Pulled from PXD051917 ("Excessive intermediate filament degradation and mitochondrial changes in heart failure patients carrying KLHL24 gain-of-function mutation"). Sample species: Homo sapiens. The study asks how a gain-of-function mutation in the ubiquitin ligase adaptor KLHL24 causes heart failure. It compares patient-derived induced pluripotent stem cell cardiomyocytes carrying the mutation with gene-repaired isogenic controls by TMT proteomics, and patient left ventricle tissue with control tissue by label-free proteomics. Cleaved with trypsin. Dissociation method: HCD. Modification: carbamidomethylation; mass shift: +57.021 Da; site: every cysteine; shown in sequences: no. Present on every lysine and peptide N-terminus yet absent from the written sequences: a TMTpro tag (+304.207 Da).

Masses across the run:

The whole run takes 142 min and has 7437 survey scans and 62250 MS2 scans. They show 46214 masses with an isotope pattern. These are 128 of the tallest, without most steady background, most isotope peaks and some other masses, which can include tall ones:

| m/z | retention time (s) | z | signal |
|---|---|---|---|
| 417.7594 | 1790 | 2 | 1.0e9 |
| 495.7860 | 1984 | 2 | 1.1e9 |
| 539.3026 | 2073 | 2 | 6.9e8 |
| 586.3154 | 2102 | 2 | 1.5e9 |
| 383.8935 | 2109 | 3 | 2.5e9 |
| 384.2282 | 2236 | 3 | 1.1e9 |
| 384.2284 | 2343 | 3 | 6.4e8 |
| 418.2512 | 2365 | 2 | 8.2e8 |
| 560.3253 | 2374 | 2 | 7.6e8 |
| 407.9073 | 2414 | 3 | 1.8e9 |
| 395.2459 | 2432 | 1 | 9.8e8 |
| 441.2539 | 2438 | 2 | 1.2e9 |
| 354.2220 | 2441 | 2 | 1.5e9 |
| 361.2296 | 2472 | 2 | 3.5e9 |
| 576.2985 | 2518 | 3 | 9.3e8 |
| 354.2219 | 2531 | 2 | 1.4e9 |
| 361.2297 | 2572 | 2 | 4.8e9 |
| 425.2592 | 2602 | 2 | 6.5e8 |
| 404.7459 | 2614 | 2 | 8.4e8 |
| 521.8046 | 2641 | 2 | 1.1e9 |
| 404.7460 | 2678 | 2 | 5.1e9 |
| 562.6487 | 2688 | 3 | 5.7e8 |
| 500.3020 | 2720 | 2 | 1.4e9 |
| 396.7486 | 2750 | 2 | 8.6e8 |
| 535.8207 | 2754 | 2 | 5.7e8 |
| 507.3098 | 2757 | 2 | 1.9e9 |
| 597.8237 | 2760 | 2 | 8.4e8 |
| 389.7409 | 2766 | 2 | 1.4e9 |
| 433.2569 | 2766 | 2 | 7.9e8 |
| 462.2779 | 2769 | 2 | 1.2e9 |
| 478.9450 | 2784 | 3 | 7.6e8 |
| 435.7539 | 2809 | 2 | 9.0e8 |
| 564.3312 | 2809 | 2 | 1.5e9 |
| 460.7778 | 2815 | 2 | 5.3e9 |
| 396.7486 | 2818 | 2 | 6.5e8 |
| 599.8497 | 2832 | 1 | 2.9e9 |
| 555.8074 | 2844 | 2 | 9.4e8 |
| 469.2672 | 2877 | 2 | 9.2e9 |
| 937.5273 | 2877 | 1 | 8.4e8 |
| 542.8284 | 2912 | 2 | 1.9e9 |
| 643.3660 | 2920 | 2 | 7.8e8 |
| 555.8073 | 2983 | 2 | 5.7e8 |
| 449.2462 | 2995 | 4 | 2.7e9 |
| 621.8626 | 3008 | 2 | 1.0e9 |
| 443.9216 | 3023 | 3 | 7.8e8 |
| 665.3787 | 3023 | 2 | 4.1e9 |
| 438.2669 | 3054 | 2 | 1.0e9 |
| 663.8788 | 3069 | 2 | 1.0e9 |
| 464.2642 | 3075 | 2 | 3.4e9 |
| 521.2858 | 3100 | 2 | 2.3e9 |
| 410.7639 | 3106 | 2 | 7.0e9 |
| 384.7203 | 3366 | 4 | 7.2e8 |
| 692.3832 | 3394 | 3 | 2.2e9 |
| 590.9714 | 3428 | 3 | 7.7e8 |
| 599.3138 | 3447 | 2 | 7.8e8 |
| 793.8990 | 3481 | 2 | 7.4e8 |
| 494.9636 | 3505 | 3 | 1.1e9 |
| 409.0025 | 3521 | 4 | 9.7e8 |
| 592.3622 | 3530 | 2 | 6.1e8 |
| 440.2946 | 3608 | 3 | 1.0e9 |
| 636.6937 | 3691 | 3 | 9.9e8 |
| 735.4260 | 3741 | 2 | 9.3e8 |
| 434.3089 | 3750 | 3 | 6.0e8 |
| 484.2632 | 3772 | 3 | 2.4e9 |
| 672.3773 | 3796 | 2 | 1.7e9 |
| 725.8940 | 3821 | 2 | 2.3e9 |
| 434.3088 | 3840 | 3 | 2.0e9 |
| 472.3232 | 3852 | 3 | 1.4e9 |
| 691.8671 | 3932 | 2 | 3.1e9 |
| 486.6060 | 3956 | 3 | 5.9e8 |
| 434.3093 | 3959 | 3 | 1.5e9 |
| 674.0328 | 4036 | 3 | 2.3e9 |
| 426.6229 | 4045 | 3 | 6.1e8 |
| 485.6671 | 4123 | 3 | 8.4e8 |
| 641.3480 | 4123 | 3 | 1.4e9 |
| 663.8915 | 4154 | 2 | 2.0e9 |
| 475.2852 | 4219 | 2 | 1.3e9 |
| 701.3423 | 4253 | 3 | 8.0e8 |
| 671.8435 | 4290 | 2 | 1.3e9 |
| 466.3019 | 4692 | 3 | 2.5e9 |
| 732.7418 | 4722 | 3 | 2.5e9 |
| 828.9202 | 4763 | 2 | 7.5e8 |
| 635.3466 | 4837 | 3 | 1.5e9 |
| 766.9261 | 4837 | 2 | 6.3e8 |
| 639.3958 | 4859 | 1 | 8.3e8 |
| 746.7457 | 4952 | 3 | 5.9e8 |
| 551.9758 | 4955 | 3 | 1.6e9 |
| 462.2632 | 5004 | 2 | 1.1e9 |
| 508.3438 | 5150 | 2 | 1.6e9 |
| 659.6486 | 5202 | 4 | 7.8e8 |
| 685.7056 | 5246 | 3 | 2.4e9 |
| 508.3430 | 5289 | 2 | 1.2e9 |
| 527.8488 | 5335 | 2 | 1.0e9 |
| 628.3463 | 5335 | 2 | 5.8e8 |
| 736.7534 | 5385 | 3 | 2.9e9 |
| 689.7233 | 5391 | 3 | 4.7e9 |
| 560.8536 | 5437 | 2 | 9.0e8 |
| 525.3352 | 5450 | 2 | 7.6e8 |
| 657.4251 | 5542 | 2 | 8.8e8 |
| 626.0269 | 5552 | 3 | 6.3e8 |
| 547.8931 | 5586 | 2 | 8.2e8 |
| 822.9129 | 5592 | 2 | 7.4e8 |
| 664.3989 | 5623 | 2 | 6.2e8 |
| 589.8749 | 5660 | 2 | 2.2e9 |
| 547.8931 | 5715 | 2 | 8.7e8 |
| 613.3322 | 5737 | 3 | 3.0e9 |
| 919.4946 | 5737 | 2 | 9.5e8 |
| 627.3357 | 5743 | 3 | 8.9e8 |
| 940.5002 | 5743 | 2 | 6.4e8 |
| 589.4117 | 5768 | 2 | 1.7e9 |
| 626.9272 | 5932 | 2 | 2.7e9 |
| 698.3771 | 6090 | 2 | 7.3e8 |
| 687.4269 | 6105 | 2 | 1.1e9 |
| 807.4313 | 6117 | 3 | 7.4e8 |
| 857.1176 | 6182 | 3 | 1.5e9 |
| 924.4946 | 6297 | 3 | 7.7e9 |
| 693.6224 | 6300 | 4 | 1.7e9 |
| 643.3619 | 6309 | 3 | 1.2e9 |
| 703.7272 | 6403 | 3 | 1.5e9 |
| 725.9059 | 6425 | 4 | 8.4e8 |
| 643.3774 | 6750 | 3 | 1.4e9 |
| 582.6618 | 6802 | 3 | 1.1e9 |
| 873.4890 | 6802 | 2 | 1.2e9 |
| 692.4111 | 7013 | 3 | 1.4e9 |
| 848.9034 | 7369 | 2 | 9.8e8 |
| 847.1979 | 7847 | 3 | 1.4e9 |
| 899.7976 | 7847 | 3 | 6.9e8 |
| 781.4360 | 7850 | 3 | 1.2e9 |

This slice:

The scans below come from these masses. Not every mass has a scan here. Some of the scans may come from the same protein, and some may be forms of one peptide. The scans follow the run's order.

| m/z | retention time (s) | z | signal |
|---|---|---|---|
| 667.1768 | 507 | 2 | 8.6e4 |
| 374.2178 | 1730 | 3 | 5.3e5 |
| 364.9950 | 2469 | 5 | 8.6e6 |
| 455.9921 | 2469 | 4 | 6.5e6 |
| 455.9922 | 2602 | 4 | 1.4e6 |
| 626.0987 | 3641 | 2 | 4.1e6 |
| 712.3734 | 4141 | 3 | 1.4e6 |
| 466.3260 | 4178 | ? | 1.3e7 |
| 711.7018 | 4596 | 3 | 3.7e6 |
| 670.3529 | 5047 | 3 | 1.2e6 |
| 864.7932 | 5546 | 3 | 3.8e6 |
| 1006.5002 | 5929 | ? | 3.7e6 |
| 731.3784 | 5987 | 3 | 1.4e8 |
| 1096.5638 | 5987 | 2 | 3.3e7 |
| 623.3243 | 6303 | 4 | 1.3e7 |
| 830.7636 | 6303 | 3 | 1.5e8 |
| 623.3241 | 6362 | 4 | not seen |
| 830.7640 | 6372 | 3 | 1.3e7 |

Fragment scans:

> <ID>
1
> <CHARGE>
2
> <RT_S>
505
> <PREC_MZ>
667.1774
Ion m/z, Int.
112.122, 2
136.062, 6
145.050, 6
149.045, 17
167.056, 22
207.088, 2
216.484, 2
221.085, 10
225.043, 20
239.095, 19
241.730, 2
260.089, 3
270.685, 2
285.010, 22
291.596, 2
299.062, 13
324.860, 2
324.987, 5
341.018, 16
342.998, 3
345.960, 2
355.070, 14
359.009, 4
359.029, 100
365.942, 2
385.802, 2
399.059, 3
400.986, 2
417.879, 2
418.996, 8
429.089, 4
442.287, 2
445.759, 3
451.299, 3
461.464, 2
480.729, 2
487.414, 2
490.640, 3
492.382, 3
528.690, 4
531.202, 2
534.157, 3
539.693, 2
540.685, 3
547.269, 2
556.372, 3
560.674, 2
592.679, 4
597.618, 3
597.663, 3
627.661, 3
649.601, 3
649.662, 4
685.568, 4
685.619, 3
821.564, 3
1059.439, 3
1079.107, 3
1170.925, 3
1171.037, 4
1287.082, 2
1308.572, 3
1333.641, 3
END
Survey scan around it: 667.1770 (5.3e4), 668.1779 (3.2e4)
Putative IDs: no reliable match

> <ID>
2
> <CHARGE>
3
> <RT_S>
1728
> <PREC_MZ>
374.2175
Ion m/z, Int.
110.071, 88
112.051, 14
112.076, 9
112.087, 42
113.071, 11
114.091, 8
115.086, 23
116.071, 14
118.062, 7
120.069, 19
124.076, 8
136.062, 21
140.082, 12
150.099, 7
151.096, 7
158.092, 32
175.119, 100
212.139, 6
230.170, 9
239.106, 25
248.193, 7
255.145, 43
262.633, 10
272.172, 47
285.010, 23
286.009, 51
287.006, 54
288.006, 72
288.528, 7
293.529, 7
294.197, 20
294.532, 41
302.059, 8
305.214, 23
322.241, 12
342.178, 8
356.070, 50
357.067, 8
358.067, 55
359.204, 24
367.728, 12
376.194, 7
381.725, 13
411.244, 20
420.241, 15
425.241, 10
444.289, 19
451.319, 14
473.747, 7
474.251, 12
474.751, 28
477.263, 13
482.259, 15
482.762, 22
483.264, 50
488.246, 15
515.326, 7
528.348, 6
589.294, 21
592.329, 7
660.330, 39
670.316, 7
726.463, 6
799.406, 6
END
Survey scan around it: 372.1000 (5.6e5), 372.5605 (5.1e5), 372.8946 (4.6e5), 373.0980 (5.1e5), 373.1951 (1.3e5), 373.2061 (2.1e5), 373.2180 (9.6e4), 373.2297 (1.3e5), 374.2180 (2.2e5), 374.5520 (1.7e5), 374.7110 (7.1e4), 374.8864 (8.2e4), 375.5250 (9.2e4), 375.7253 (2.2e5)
Putative IDs:
#1 RATESPR (0.99)
Protein: Pleckstrin homology-like domain family B member 1 (PHLDB1, Q86UU1)
Assigned peaks: 175.119 y1 +R, 272.172 y2 +P, 359.204 y3 +S, 488.246 y4 +E, 589.294 y5 +T, 660.330 y6 +A, 381.725 b4^2+, 425.241 b5^2+ +S, 158.092 y1-NH3, 255.145 y2-NH3, 342.178 y3-NH3, 515.326 b2-NH3, 112.087 R-NH3 immonium, 305.214 tag ion

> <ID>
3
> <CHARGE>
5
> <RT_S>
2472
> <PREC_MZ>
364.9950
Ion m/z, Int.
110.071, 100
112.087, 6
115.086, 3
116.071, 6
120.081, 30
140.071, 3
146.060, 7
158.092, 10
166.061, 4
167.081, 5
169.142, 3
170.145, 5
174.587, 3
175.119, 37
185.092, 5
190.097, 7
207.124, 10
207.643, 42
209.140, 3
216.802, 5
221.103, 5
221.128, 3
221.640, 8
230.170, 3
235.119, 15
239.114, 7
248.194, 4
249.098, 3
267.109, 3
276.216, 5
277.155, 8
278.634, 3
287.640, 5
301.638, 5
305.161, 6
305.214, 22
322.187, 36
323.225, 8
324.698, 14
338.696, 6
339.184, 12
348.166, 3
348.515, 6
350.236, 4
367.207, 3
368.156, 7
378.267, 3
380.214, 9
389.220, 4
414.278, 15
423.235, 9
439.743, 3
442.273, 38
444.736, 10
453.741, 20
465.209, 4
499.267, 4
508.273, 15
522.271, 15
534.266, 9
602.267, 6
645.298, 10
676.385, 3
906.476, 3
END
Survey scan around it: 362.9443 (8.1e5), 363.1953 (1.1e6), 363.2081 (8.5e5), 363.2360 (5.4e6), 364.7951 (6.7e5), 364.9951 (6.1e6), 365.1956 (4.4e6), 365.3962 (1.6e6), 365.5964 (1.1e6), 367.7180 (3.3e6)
Putative IDs:
#1 HPHTEHVQQTFR (0.99)
Protein: Heat shock protein beta-7 (HSPB7, Q9UBY9)
Assigned peaks: 175.119 y1 +R, 322.187 y2 +F, 423.235 y3 +T, 442.273 b1 +H, 221.640 b1^2+, 676.385 b3 +PH, 338.696 b3^2+, 389.220 b4^2+ +T, 906.476 b5 +E, 453.741 b5^2+, 522.271 b6^2+ +H, 348.515 b6^3+, 158.092 y1-NH3, 305.161 y2-NH3, 534.266 y4-NH3, 380.214 b4-H2O^2+, 444.736 b5-H2O^2+, 414.278 a1, 207.124 int PH-CO, 221.103 int HT-H2O, 235.119 int PH, 239.114 int HT, 249.098 int EH-H2O, 267.109 int EH, 368.156 int HTE, 465.209 int PHTE, 602.267 int PHTEH, 110.071 H immonium, 112.087 R-NH3 immonium, 120.081 F immonium, 305.214 tag ion

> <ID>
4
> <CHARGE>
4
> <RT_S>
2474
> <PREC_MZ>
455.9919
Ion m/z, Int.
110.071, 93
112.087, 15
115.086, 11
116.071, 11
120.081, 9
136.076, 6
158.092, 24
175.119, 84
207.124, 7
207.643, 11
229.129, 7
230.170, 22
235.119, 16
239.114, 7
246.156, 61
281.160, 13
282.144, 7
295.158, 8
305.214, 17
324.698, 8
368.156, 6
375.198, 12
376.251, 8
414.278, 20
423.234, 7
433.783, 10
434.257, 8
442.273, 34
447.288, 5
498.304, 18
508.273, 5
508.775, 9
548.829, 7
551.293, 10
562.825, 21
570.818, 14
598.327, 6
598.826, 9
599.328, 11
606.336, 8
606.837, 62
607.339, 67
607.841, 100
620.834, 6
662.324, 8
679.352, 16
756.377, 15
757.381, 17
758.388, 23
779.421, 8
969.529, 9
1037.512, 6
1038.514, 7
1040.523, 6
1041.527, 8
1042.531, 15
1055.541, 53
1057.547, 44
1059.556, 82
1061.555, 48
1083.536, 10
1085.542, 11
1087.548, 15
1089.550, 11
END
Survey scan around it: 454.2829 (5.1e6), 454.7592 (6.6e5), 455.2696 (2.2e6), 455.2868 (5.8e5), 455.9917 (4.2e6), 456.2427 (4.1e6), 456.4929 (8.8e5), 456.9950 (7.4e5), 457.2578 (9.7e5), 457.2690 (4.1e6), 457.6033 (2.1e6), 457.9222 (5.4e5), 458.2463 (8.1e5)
The same neutral mass as scan 3, in a different charge state and at about the same time. Shared peaks include that scan's b1, y1 and y3.
Putative IDs:
#1 HPHTEHVQQTFR (0.90)
Protein: Heat shock protein beta-7 (HSPB7, Q9UBY9)
Assigned peaks: 175.119 y1 +R, 423.234 y3 +TF, 551.293 y4 +Q, 679.352 y5 +Q, 442.273 b1 +H, 158.092 y1-NH3, 662.324 y5-NH3, 414.278 a1, 368.156 int HTE, 110.071 H immonium, 112.087 R-NH3 immonium, 120.081 F immonium, 305.214 tag ion

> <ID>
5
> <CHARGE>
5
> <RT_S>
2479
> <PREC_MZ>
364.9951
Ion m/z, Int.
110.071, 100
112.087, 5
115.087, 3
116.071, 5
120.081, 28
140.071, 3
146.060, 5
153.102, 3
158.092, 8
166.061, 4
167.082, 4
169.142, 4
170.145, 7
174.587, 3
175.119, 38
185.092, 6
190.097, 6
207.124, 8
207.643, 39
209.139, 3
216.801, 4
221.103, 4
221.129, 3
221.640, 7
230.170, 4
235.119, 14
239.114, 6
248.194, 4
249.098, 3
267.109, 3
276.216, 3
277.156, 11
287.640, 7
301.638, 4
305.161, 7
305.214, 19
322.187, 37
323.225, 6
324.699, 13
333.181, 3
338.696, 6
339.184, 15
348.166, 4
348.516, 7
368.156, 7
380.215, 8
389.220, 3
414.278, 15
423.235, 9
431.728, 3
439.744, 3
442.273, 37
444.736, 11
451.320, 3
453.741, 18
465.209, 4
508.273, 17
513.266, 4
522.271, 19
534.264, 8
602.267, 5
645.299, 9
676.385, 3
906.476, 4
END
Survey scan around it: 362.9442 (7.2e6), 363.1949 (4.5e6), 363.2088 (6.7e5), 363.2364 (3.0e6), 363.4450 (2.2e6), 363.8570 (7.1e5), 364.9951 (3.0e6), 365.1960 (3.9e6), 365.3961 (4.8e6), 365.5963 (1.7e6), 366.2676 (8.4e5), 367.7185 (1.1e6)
Same precursor as scan 3 and at about the same time. The peaks in common include scan 3's b4^2+, b5, b5^2+, b6^2+, b6^3+, y1, y2 and y3.
Putative IDs:
#1 HPHTEHVQQTFR (0.99)
Protein: Heat shock protein beta-7 (HSPB7, Q9UBY9)
Assigned peaks: 175.119 y1 +R, 322.187 y2 +F, 423.235 y3 +T, 442.273 b1 +H, 221.640 b1^2+, 676.385 b3 +PH, 338.696 b3^2+, 389.220 b4^2+ +T, 906.476 b5 +E, 453.741 b5^2+, 522.271 b6^2+ +H, 348.516 b6^3+, 158.092 y1-NH3, 305.161 y2-NH3, 534.264 y4-NH3, 380.215 b4-H2O^2+, 444.736 b5-H2O^2+, 513.266 b6-H2O^2+, 414.278 a1, 207.124 int PH-CO, 221.103 int HT-H2O, 235.119 int PH, 239.114 int HT, 249.098 int EH-H2O, 267.109 int EH, 368.156 int HTE, 465.209 int PHTE, 602.267 int PHTEH, 110.071 H immonium, 112.087 R-NH3 immonium, 120.081 F immonium, 305.214 tag ion

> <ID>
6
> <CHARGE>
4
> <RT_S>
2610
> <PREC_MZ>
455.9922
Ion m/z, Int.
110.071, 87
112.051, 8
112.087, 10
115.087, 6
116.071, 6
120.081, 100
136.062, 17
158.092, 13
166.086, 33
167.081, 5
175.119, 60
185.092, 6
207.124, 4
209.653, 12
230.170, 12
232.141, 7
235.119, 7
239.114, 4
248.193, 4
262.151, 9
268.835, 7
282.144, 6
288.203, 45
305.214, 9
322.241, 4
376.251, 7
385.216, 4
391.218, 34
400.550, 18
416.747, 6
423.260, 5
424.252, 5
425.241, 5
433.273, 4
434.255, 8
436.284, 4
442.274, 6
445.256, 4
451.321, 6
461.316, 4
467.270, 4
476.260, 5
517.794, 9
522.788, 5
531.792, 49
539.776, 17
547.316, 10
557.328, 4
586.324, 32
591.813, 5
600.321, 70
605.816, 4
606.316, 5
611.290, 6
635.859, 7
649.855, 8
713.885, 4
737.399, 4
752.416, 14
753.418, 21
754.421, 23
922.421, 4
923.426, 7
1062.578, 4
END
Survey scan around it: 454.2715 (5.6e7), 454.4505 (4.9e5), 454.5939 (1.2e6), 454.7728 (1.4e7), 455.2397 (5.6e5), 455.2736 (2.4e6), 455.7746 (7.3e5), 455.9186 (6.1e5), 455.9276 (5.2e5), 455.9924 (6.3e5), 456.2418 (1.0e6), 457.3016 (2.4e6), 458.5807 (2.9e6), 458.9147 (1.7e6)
Putative IDs:
#1 RHPHTEHVQQTF (0.99)
Protein: Heat shock protein beta-7 (HSPB7, Q9UBY9)
Assigned peaks: 166.086 y1 +F, 461.316 b1 +R, 416.747 b4^2+ +HPH, 467.270 b5^2+ +T, 1062.578 b6 +E, 531.792 b6^2+, 600.321 b7^2+ +H, 400.550 b7^3+, 649.855 b8^2+ +V, 713.885 b9^2+ +Q, 476.260 b9^3+, 522.788 b6-H2O^2+, 591.813 b7-NH3^2+, 207.124 int HP-CO, 235.119 int HP, 239.114 int HT, 110.071 H immonium, 112.087 R-NH3 immonium, 120.081 F immonium, 305.214 tag ion

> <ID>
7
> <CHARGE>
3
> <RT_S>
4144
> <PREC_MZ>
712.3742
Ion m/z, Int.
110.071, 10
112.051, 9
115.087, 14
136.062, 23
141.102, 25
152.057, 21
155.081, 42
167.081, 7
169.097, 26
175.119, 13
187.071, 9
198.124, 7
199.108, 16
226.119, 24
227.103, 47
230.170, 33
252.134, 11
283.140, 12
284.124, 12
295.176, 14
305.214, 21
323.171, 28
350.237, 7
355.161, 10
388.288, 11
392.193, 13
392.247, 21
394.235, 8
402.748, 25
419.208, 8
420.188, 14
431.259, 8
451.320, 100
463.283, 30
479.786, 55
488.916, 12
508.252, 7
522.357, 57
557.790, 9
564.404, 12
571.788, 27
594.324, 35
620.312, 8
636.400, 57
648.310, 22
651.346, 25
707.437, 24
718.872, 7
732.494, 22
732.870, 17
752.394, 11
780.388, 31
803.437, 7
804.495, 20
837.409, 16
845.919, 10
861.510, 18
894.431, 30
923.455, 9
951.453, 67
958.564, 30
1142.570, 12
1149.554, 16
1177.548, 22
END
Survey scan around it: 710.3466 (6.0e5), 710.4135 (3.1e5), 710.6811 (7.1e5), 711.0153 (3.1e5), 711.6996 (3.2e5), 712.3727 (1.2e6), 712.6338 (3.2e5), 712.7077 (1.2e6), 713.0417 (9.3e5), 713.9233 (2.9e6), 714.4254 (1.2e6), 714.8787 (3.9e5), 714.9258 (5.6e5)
Putative IDs:
#1 SAMGEGGGPEPGPANAK (0.99)
Protein: Amyloid beta precursor protein binding family B member 1 (APBB1, O00213)
Assigned peaks: 451.320 y1 +K, 522.357 y2 +A, 636.400 y3 +N, 707.437 y4 +A, 804.495 y5 +P, 402.748 y5^2+, 861.510 y6 +G, 431.259 y6^2+, 958.564 y7 +P, 479.786 y7^2+, 392.247 b1 +S, 463.283 b2 +A, 594.324 b3 +M, 651.346 b4 +G, 780.388 b5 +E, 837.409 b6 +G, 894.431 b7 +G, 951.453 b8 +G, 1177.548 b10 +PE, 394.235 y5-NH3^2+, 752.394 a5, 923.455 a8, 1149.554 a10, 141.102 int PA-CO, 155.081 int GP, 169.097 int PA, 187.071 int GE, 199.108 int PE-CO, 226.119 int GPA, 227.103 int PE, 252.134 int PGP, 283.140 int PAN, 284.124 int GPE, 323.171 int PGPA, 508.252 int PGPANA, 305.214 tag ion

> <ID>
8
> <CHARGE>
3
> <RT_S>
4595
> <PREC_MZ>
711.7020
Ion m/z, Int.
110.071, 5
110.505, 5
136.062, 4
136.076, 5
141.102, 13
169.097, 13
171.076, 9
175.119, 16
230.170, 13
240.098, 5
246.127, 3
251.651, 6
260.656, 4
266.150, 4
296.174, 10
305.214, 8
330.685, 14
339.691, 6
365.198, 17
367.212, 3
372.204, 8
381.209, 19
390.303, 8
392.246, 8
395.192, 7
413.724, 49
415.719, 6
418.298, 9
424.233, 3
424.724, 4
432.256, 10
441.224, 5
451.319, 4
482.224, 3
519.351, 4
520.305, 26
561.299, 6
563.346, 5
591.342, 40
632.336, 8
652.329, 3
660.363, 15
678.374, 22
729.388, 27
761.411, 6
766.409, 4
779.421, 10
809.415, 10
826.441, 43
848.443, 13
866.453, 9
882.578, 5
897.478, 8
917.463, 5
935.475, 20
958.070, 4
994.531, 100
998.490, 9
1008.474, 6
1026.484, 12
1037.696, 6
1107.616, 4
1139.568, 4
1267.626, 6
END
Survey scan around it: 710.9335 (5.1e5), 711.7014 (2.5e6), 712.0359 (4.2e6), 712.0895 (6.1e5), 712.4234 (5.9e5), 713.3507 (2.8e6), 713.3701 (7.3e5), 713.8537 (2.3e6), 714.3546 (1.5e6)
Putative IDs:
#1 SQASTSCLPAPPAESVAR (0.99)
Protein: Amyloid beta precursor protein binding family B member 1 (APBB1, O00213)
Assigned peaks: 175.119 y1 +R, 432.256 y4 +SVA, 561.299 y5 +E, 632.336 y6 +A, 729.388 y7 +P, 365.198 y7^2+, 826.441 y8 +P, 413.724 y8^2+, 897.478 y9 +A, 994.531 y10 +P, 1107.616 y11 +L, 392.246 b1 +S, 520.305 b2 +Q, 591.342 b3 +A, 678.374 b4 +S, 779.421 b5 +T, 866.453 b6 +S, 1026.484 b7 +C, 1139.568 b8 +L, 809.415 y8-NH3, 660.363 b4-H2O, 761.411 b5-H2O, 848.443 b6-H2O, 1008.474 b7-H2O, 563.346 a3, 998.490 a7, 141.102 int PA-CO, 169.097 int PA, 266.150 int PAP, 395.192 int PPAE, 482.224 int PPAES, 305.214 tag ion

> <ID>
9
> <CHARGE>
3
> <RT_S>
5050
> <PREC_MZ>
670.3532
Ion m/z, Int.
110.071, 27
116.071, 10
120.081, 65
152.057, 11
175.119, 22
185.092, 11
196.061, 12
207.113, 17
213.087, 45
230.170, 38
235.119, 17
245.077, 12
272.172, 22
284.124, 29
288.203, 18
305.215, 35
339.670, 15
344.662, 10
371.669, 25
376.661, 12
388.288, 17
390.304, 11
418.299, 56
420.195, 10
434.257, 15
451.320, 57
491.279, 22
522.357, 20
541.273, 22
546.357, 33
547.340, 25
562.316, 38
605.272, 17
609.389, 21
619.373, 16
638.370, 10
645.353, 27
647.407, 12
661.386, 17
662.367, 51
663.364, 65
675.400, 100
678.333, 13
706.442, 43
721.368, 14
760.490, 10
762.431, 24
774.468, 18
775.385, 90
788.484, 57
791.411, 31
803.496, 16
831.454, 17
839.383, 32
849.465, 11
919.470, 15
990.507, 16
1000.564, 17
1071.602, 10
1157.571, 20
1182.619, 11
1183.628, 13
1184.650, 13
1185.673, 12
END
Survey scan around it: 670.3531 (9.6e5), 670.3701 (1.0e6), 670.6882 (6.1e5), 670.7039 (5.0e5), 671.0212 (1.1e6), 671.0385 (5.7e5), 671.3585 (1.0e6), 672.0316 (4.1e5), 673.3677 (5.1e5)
Putative IDs:
#1 LQELPDAVPHGEM(ox)PR (0.99)
Protein: DNA replication licensing factor MCM5 (MCM5, P33992)
Assigned peaks: 175.119 y1 +R, 272.172 y2 +P, 605.272 y5 +GEM(ox), 371.669 y6^2+ +H, 839.383 y7 +P, 420.195 y7^2+, 418.299 b1 +L, 546.357 b2 +Q, 675.400 b3 +E, 788.484 b4 +L, 1000.564 b6 +PD, 1071.602 b7 +A, 541.273 y5-CH4SO, 678.333 y6-CH4SO, 339.670 y6-CH4SO^2+, 775.385 y7-CH4SO, 1157.571 y11-CH4SO, 390.304 a1, 647.407 a3, 760.490 a4, 284.124 int PDA, 110.071 H immonium, 305.215 tag ion

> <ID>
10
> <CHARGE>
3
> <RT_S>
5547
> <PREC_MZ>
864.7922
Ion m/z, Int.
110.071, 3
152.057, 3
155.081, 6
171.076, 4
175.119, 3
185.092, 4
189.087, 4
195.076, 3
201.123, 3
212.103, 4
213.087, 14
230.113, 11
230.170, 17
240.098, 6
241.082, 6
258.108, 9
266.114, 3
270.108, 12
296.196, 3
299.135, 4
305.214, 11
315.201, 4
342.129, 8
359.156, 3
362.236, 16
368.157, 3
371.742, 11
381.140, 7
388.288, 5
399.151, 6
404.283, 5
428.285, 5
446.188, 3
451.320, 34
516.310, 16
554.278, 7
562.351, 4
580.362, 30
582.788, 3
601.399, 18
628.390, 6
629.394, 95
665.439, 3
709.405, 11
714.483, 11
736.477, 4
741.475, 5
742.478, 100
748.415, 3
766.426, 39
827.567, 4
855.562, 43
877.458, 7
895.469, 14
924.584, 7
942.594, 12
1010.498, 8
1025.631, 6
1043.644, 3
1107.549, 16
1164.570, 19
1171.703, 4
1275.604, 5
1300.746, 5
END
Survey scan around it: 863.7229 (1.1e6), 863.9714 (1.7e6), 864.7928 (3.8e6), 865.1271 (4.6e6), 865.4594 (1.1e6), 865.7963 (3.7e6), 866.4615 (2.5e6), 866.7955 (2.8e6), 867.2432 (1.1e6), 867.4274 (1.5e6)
Putative IDs:
#1 GPGLIISTQEQGPDEGEEK (0.99)
Protein: Amyloid beta precursor protein binding family B member 1 (APBB1, O00213)
Assigned peaks: 451.320 y1 +K, 580.362 y2 +E, 709.405 y3 +E, 766.426 y4 +G, 895.469 y5 +E, 1010.498 y6 +D, 1107.549 y7 +P, 554.278 y7^2+, 1164.570 y8 +G, 582.788 y8^2+, 362.236 b1 +G, 516.310 b3 +PG, 629.394 b4 +L, 742.478 b5 +I, 855.562 b6 +I, 942.594 b7 +S, 1043.644 b8 +T, 1171.703 b9 +Q, 1300.746 b10 +E, 562.351 y2-H2O, 748.415 y4-H2O, 877.458 y5-H2O, 1275.604 y9-NH3, 924.584 b7-H2O, 1025.631 b8-H2O, 601.399 a4, 714.483 a5, 827.567 a6, 155.081 int PG, 171.076 int ST-H2O, 185.092 int PD-CO, 189.087 int ST, 201.123 int IS, 212.103 int TQ-H2O, 213.087 int PD, 230.113 int TQ, 240.098 int QE-H2O, 258.108 int QE, 270.108 int GPD, 342.129 int PDE, 359.156 int TQE, 399.151 int GPDE, 446.188 int STQE, 305.214 tag ion

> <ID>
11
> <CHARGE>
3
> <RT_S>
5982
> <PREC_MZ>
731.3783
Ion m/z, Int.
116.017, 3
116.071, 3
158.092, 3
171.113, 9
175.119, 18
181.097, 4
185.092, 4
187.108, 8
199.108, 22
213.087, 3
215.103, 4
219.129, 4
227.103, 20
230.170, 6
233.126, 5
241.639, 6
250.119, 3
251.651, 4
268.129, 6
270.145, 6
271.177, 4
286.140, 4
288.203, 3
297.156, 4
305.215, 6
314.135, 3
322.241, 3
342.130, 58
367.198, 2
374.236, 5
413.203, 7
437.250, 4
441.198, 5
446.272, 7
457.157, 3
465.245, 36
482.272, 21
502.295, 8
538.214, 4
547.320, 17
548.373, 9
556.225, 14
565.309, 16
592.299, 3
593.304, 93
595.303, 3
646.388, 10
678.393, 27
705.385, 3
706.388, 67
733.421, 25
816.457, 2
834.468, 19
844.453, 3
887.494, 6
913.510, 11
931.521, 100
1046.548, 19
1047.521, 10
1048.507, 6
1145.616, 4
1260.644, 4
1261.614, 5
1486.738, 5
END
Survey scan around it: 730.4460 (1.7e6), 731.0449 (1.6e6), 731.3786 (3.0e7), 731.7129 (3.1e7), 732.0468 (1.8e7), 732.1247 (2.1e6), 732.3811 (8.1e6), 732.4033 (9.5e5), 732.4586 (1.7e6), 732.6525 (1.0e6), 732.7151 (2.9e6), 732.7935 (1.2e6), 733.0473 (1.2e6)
Putative IDs:
#1 CQLPEDVDPTSVTSALR (0.99)
Protein: Heat shock protein beta-7 (HSPB7, Q9UBY9)
Assigned peaks: 175.119 y1 +R, 288.203 y2 +L, 446.272 y4 +SA, 547.320 y5 +T, 646.388 y6 +V, 733.421 y7 +S, 834.468 y8 +T, 931.521 y9 +P, 1046.548 y10 +D, 1145.616 y11 +V, 1260.644 y12 +D, 1486.738 y14 +PE, 465.245 b1 +C, 593.304 b2 +Q, 706.388 b3 +L, 1261.614 b8, 158.092 y1-NH3, 271.177 y2-NH3, 816.457 y8-H2O, 913.510 y9-H2O, 437.250 a1, 565.309 a2, 678.393 a3, 171.113 int PT-CO, 181.097 int PT-H2O, 185.092 int DP-CO, 187.108 int SV, 199.108 int PT, 213.087 int DP, 215.103 int DV, 227.103 int PE, 268.129 int PTS-H2O, 286.140 int PTS, 314.135 int DPT, 342.130 int PED, 413.203 int VDPT, 441.198 int PEDV, 556.225 int PEDVD, 305.215 tag ion

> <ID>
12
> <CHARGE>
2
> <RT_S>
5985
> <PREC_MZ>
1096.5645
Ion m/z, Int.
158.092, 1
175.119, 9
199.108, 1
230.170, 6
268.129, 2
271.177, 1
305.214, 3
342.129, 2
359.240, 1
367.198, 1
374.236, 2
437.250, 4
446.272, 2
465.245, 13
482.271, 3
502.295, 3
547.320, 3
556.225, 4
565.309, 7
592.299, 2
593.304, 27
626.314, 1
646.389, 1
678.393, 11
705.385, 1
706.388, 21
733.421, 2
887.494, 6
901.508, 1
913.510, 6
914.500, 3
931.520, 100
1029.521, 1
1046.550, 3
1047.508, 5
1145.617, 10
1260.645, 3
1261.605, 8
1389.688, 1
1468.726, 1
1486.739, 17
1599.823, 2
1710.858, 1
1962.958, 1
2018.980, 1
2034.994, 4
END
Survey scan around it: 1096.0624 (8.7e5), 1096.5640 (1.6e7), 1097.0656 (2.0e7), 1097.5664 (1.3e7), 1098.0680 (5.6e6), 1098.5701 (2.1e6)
Same neutral mass as scan 11, at another charge and at about the same time. The peaks in common include scan 11's y5, y6, y7, y9, y10, y11, y12 and y14.
Putative IDs:
#1 CQLPEDVDPTSVTSALR (0.99)
Protein: Heat shock protein beta-7 (HSPB7, Q9UBY9)
Assigned peaks: 175.119 y1 +R, 359.240 y3 +AL, 446.272 y4 +S, 547.320 y5 +T, 646.389 y6 +V, 733.421 y7 +S, 931.520 y9 +PT, 1046.550 y10 +D, 1145.617 y11 +V, 1260.645 y12 +D, 1389.688 y13 +E, 1486.739 y14 +P, 1599.823 y15 +L, 465.245 b1 +C, 593.304 b2 +Q, 706.388 b3 +L, 1047.508 b6 +PED, 1261.605 b8 +VD, 158.092 y1-NH3, 271.177 y2-NH3, 913.510 y9-H2O, 914.500 y9-NH3, 1029.521 y10-NH3, 1468.726 y14-H2O, 1710.858 y16-NH3, 437.250 a1, 565.309 a2, 678.393 a3, 199.108 int PT, 342.129 int PED, 556.225 int PEDVD, 305.214 tag ion

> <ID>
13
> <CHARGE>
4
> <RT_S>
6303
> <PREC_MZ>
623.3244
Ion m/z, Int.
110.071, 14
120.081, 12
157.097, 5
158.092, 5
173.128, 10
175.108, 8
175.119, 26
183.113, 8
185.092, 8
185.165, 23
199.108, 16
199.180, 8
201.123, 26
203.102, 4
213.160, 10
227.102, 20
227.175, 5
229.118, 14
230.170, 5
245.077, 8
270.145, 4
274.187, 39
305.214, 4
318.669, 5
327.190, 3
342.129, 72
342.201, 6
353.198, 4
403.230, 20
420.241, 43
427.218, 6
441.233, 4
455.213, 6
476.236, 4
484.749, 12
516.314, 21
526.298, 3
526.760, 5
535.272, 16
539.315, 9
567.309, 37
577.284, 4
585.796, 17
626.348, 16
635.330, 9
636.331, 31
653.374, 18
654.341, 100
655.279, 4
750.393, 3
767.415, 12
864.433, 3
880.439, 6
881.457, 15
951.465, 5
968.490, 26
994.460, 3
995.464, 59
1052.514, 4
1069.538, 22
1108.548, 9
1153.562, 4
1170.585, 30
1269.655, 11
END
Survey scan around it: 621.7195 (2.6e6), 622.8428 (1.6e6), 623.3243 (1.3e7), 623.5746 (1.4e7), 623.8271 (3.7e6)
Putative IDs:
#1 DFSPEDIIVTTSNNHIEVR (0.99)
Protein: Heat shock protein beta-7 (HSPB7, Q9UBY9)
Assigned peaks: 175.119 y1 +R, 274.187 y2 +V, 403.230 y3 +E, 516.314 y4 +I, 653.374 y5 +H, 327.190 y5^2+, 767.415 y6 +N, 881.457 y7 +N, 441.233 y7^2+, 968.490 y8 +S, 484.749 y8^2+, 1069.538 y9 +T, 535.272 y9^2+, 1170.585 y10 +T, 585.796 y10^2+, 1269.655 y11 +V, 635.330 y11^2+, 420.241 b1 +D, 567.309 b2 +F, 654.341 b3 +S, 880.439 b5 +PE, 995.464 b6 +D, 1108.548 b7 +I, 158.092 y1-NH3, 750.393 y6-NH3, 864.433 y7-NH3, 951.465 y8-NH3, 476.236 y8-NH3^2+, 1052.514 y9-NH3, 526.760 y9-NH3^2+, 1153.562 y10-NH3, 577.284 y10-NH3^2+, 636.331 b3-H2O, 539.315 a2, 626.348 a3, 157.097 int SP-CO, 173.128 int VT-CO, 175.108 int TT-CO, 183.113 int VT-H2O, 185.092 int SP, 185.165 int IV-CO, 199.108 int PE-CO, 199.180 int II-CO, 201.123 int VT, 203.102 int TT, 213.160 int IV, 227.102 int PE, 227.175 int II, 229.118 int DI, 245.077 int ED, 342.129 int PED, 342.201 int DII, 455.213 int PEDI, 110.071 H immonium, 120.081 F immonium, 305.214 tag ion

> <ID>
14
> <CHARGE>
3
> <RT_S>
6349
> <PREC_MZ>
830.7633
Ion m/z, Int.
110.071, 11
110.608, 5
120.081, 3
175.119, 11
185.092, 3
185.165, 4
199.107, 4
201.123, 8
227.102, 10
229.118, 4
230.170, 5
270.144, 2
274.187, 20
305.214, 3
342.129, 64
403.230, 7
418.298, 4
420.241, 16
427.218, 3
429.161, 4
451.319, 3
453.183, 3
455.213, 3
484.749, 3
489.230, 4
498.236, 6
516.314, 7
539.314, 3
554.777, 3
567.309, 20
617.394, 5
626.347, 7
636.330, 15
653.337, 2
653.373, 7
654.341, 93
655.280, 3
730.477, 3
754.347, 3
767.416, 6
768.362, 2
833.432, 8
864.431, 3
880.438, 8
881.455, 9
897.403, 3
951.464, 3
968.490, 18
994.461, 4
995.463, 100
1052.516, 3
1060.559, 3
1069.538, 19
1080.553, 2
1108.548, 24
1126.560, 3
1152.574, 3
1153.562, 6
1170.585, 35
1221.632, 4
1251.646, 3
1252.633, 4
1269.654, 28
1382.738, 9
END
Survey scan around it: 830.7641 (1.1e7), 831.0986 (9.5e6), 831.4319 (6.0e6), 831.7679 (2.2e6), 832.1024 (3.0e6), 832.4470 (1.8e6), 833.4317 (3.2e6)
The same neutral mass as scan 13, in a different charge state. Recurring here: that scan's y5, y6, y7, y8, y8^2+, y9, y10 and y11.
Putative IDs:
#1 DFSPEDIIVTTSNNHIEVR (0.99)
Protein: Heat shock protein beta-7 (HSPB7, Q9UBY9)
Assigned peaks: 175.119 y1 +R, 274.187 y2 +V, 403.230 y3 +E, 516.314 y4 +I, 653.373 y5 +H, 767.416 y6 +N, 881.455 y7 +N, 968.490 y8 +S, 484.749 y8^2+, 1069.538 y9 +T, 1170.585 y10 +T, 1269.654 y11 +V, 1382.738 y12 +I, 420.241 b1 +D, 567.309 b2 +F, 654.341 b3 +S, 880.438 b5 +PE, 995.463 b6 +D, 1108.548 b7 +I, 1221.632 b8 +I, 864.431 y7-NH3, 951.464 y8-NH3, 1052.516 y9-NH3, 1152.574 y10-H2O, 1153.562 y10-NH3, 1251.646 y11-H2O, 1252.633 y11-NH3, 636.330 b3-H2O, 539.314 a2, 626.347 a3, 1080.553 a7, 185.092 int SP, 199.107 int PE-CO, 201.123 int VT, 227.102 int PE, 229.118 int DI, 342.129 int PED, 429.161 int SPED, 453.183 int SNNH, 455.213 int PEDI, 110.071 H immonium, 120.081 F immonium, 305.214 tag ion

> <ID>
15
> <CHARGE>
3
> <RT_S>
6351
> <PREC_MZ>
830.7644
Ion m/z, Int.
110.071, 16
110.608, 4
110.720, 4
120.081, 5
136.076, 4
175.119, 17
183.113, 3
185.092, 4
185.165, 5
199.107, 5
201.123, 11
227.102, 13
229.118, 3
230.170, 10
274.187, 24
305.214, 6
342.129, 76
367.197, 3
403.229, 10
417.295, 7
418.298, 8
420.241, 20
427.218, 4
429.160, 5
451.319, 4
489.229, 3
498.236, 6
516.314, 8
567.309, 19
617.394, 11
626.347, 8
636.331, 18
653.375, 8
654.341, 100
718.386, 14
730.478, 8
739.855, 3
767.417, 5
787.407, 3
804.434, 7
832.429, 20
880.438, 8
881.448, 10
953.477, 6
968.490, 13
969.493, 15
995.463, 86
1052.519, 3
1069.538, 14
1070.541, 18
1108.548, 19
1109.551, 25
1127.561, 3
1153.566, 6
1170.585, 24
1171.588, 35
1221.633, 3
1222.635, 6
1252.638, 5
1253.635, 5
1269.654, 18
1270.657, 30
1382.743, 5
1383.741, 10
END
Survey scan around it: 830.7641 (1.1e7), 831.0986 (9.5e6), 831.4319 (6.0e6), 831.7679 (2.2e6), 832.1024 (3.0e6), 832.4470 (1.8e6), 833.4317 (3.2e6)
Same neutral mass as scan 13, at another charge. Recurring here: that scan's y3, y4, y5, y6, y8, y9, y10 and y11.
Putative IDs:
#1 DFSPEDIIVTTSNNHIEVR (0.99)
Protein: Heat shock protein beta-7 (HSPB7, Q9UBY9)
Assigned peaks: 175.119 y1 +R, 274.187 y2 +V, 403.229 y3 +E, 516.314 y4 +I, 653.375 y5 +H, 767.417 y6 +N, 968.490 y8 +SN, 1069.538 y9 +T, 1170.585 y10 +T, 1269.654 y11 +V, 1382.743 y12 +I, 420.241 b1 +D, 567.309 b2 +F, 654.341 b3 +S, 880.438 b5 +PE, 995.463 b6 +D, 1108.548 b7 +I, 1221.633 b8 +I, 1052.519 y9-NH3, 1153.566 y10-NH3, 1252.638 y11-NH3, 953.477 y17-H2O^2+, 636.331 b3-H2O, 626.347 a3, 183.113 int VT-H2O, 185.092 int SP, 199.107 int PE-CO, 201.123 int VT, 227.102 int PE, 229.118 int DI, 342.129 int PED, 429.160 int SPED, 110.071 H immonium, 120.081 F immonium, 305.214 tag ion, 969.493 y8 M+1, 1070.541 y9 M+1, 1109.551 b7 M+1, 1171.588 y10 M+1, 1253.635 y11-NH3 M+1

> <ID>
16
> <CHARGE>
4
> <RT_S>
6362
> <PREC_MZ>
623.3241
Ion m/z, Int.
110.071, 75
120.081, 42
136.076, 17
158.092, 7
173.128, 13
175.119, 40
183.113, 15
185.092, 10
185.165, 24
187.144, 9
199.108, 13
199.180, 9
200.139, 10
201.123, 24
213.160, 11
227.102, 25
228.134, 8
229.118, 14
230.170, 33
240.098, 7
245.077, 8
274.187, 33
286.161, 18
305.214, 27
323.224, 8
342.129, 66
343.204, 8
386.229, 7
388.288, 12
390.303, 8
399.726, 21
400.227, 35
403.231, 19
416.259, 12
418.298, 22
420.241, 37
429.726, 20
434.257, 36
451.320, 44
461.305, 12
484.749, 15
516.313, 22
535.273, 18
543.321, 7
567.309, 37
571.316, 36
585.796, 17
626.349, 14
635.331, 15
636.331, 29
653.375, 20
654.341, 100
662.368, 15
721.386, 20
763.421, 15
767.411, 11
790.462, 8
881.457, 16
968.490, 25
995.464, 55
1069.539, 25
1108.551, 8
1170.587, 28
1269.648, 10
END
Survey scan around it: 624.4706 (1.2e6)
The same neutral mass as scan 14, in a different charge state and at about the same time. Shared peaks include scan 14's y5, y6, y7, y8, y8^2+, y9, y10 and y11.
Putative IDs:
#1 DFSPEDIIVTTSNNHIEVR (0.99)
Protein: Heat shock protein beta-7 (HSPB7, Q9UBY9)
Assigned peaks: 175.119 y1 +R, 274.187 y2 +V, 403.231 y3 +E, 516.313 y4 +I, 653.375 y5 +H, 767.411 y6 +N, 881.457 y7 +N, 968.490 y8 +S, 484.749 y8^2+, 1069.539 y9 +T, 535.273 y9^2+, 1170.587 y10 +T, 585.796 y10^2+, 1269.648 y11 +V, 635.331 y11^2+, 420.241 b1 +D, 567.309 b2 +F, 654.341 b3 +S, 995.464 b6 +PED, 1108.551 b7 +I, 158.092 y1-NH3, 636.331 b3-H2O, 626.349 a3, 173.128 int VT-CO, 183.113 int VT-H2O, 185.092 int SP, 185.165 int IV-CO, 199.108 int PE-CO, 201.123 int VT, 213.160 int IV, 227.102 int PE, 229.118 int DI, 245.077 int ED, 342.129 int PED, 110.071 H immonium, 120.081 F immonium, 305.214 tag ion

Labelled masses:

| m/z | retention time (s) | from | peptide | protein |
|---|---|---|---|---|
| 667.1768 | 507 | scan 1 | unlabelled | - |
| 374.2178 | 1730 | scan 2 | RATESPR | PHLDB1 |
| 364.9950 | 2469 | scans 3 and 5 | HPHTEHVQQTFR | HSPB7 |
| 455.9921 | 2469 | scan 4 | HPHTEHVQQTFR | HSPB7 |
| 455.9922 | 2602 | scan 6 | RHPHTEHVQQTF | HSPB7 |
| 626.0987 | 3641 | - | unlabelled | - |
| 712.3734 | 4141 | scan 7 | SAMGEGGGPEPGPANAK | APBB1 |
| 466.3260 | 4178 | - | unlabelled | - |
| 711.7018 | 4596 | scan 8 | SQASTSCLPAPPAESVAR | APBB1 |
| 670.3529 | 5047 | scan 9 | LQELPDAVPHGEM(ox)PR | MCM5 |
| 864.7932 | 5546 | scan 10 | GPGLIISTQEQGPDEGEEK | APBB1 |
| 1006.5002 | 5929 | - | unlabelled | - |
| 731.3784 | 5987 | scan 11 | CQLPEDVDPTSVTSALR | HSPB7 |
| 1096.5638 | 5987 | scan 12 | CQLPEDVDPTSVTSALR | HSPB7 |
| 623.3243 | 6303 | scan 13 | DFSPEDIIVTTSNNHIEVR | HSPB7 |
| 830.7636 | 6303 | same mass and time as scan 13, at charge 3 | DFSPEDIIVTTSNNHIEVR | HSPB7 |
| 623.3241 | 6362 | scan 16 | DFSPEDIIVTTSNNHIEVR | HSPB7 |
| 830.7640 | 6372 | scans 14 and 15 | DFSPEDIIVTTSNNHIEVR | HSPB7 |

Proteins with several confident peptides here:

- Scans 3, 4, 5, 6, 11, 12, 13, 14, 15 and 16: 4 peptides of Heat shock protein beta-7 (HSPB7, Q9UBY9). These scans cover residues 90-108, 126-142 and 153-165 of its 170 residues.
- Scans 7, 8 and 10: 3 peptides of Amyloid beta precursor protein binding family B member 1 (APBB1, O00213). These scans cover residues 52-68, 134-152 and 666-683 of its 710 residues.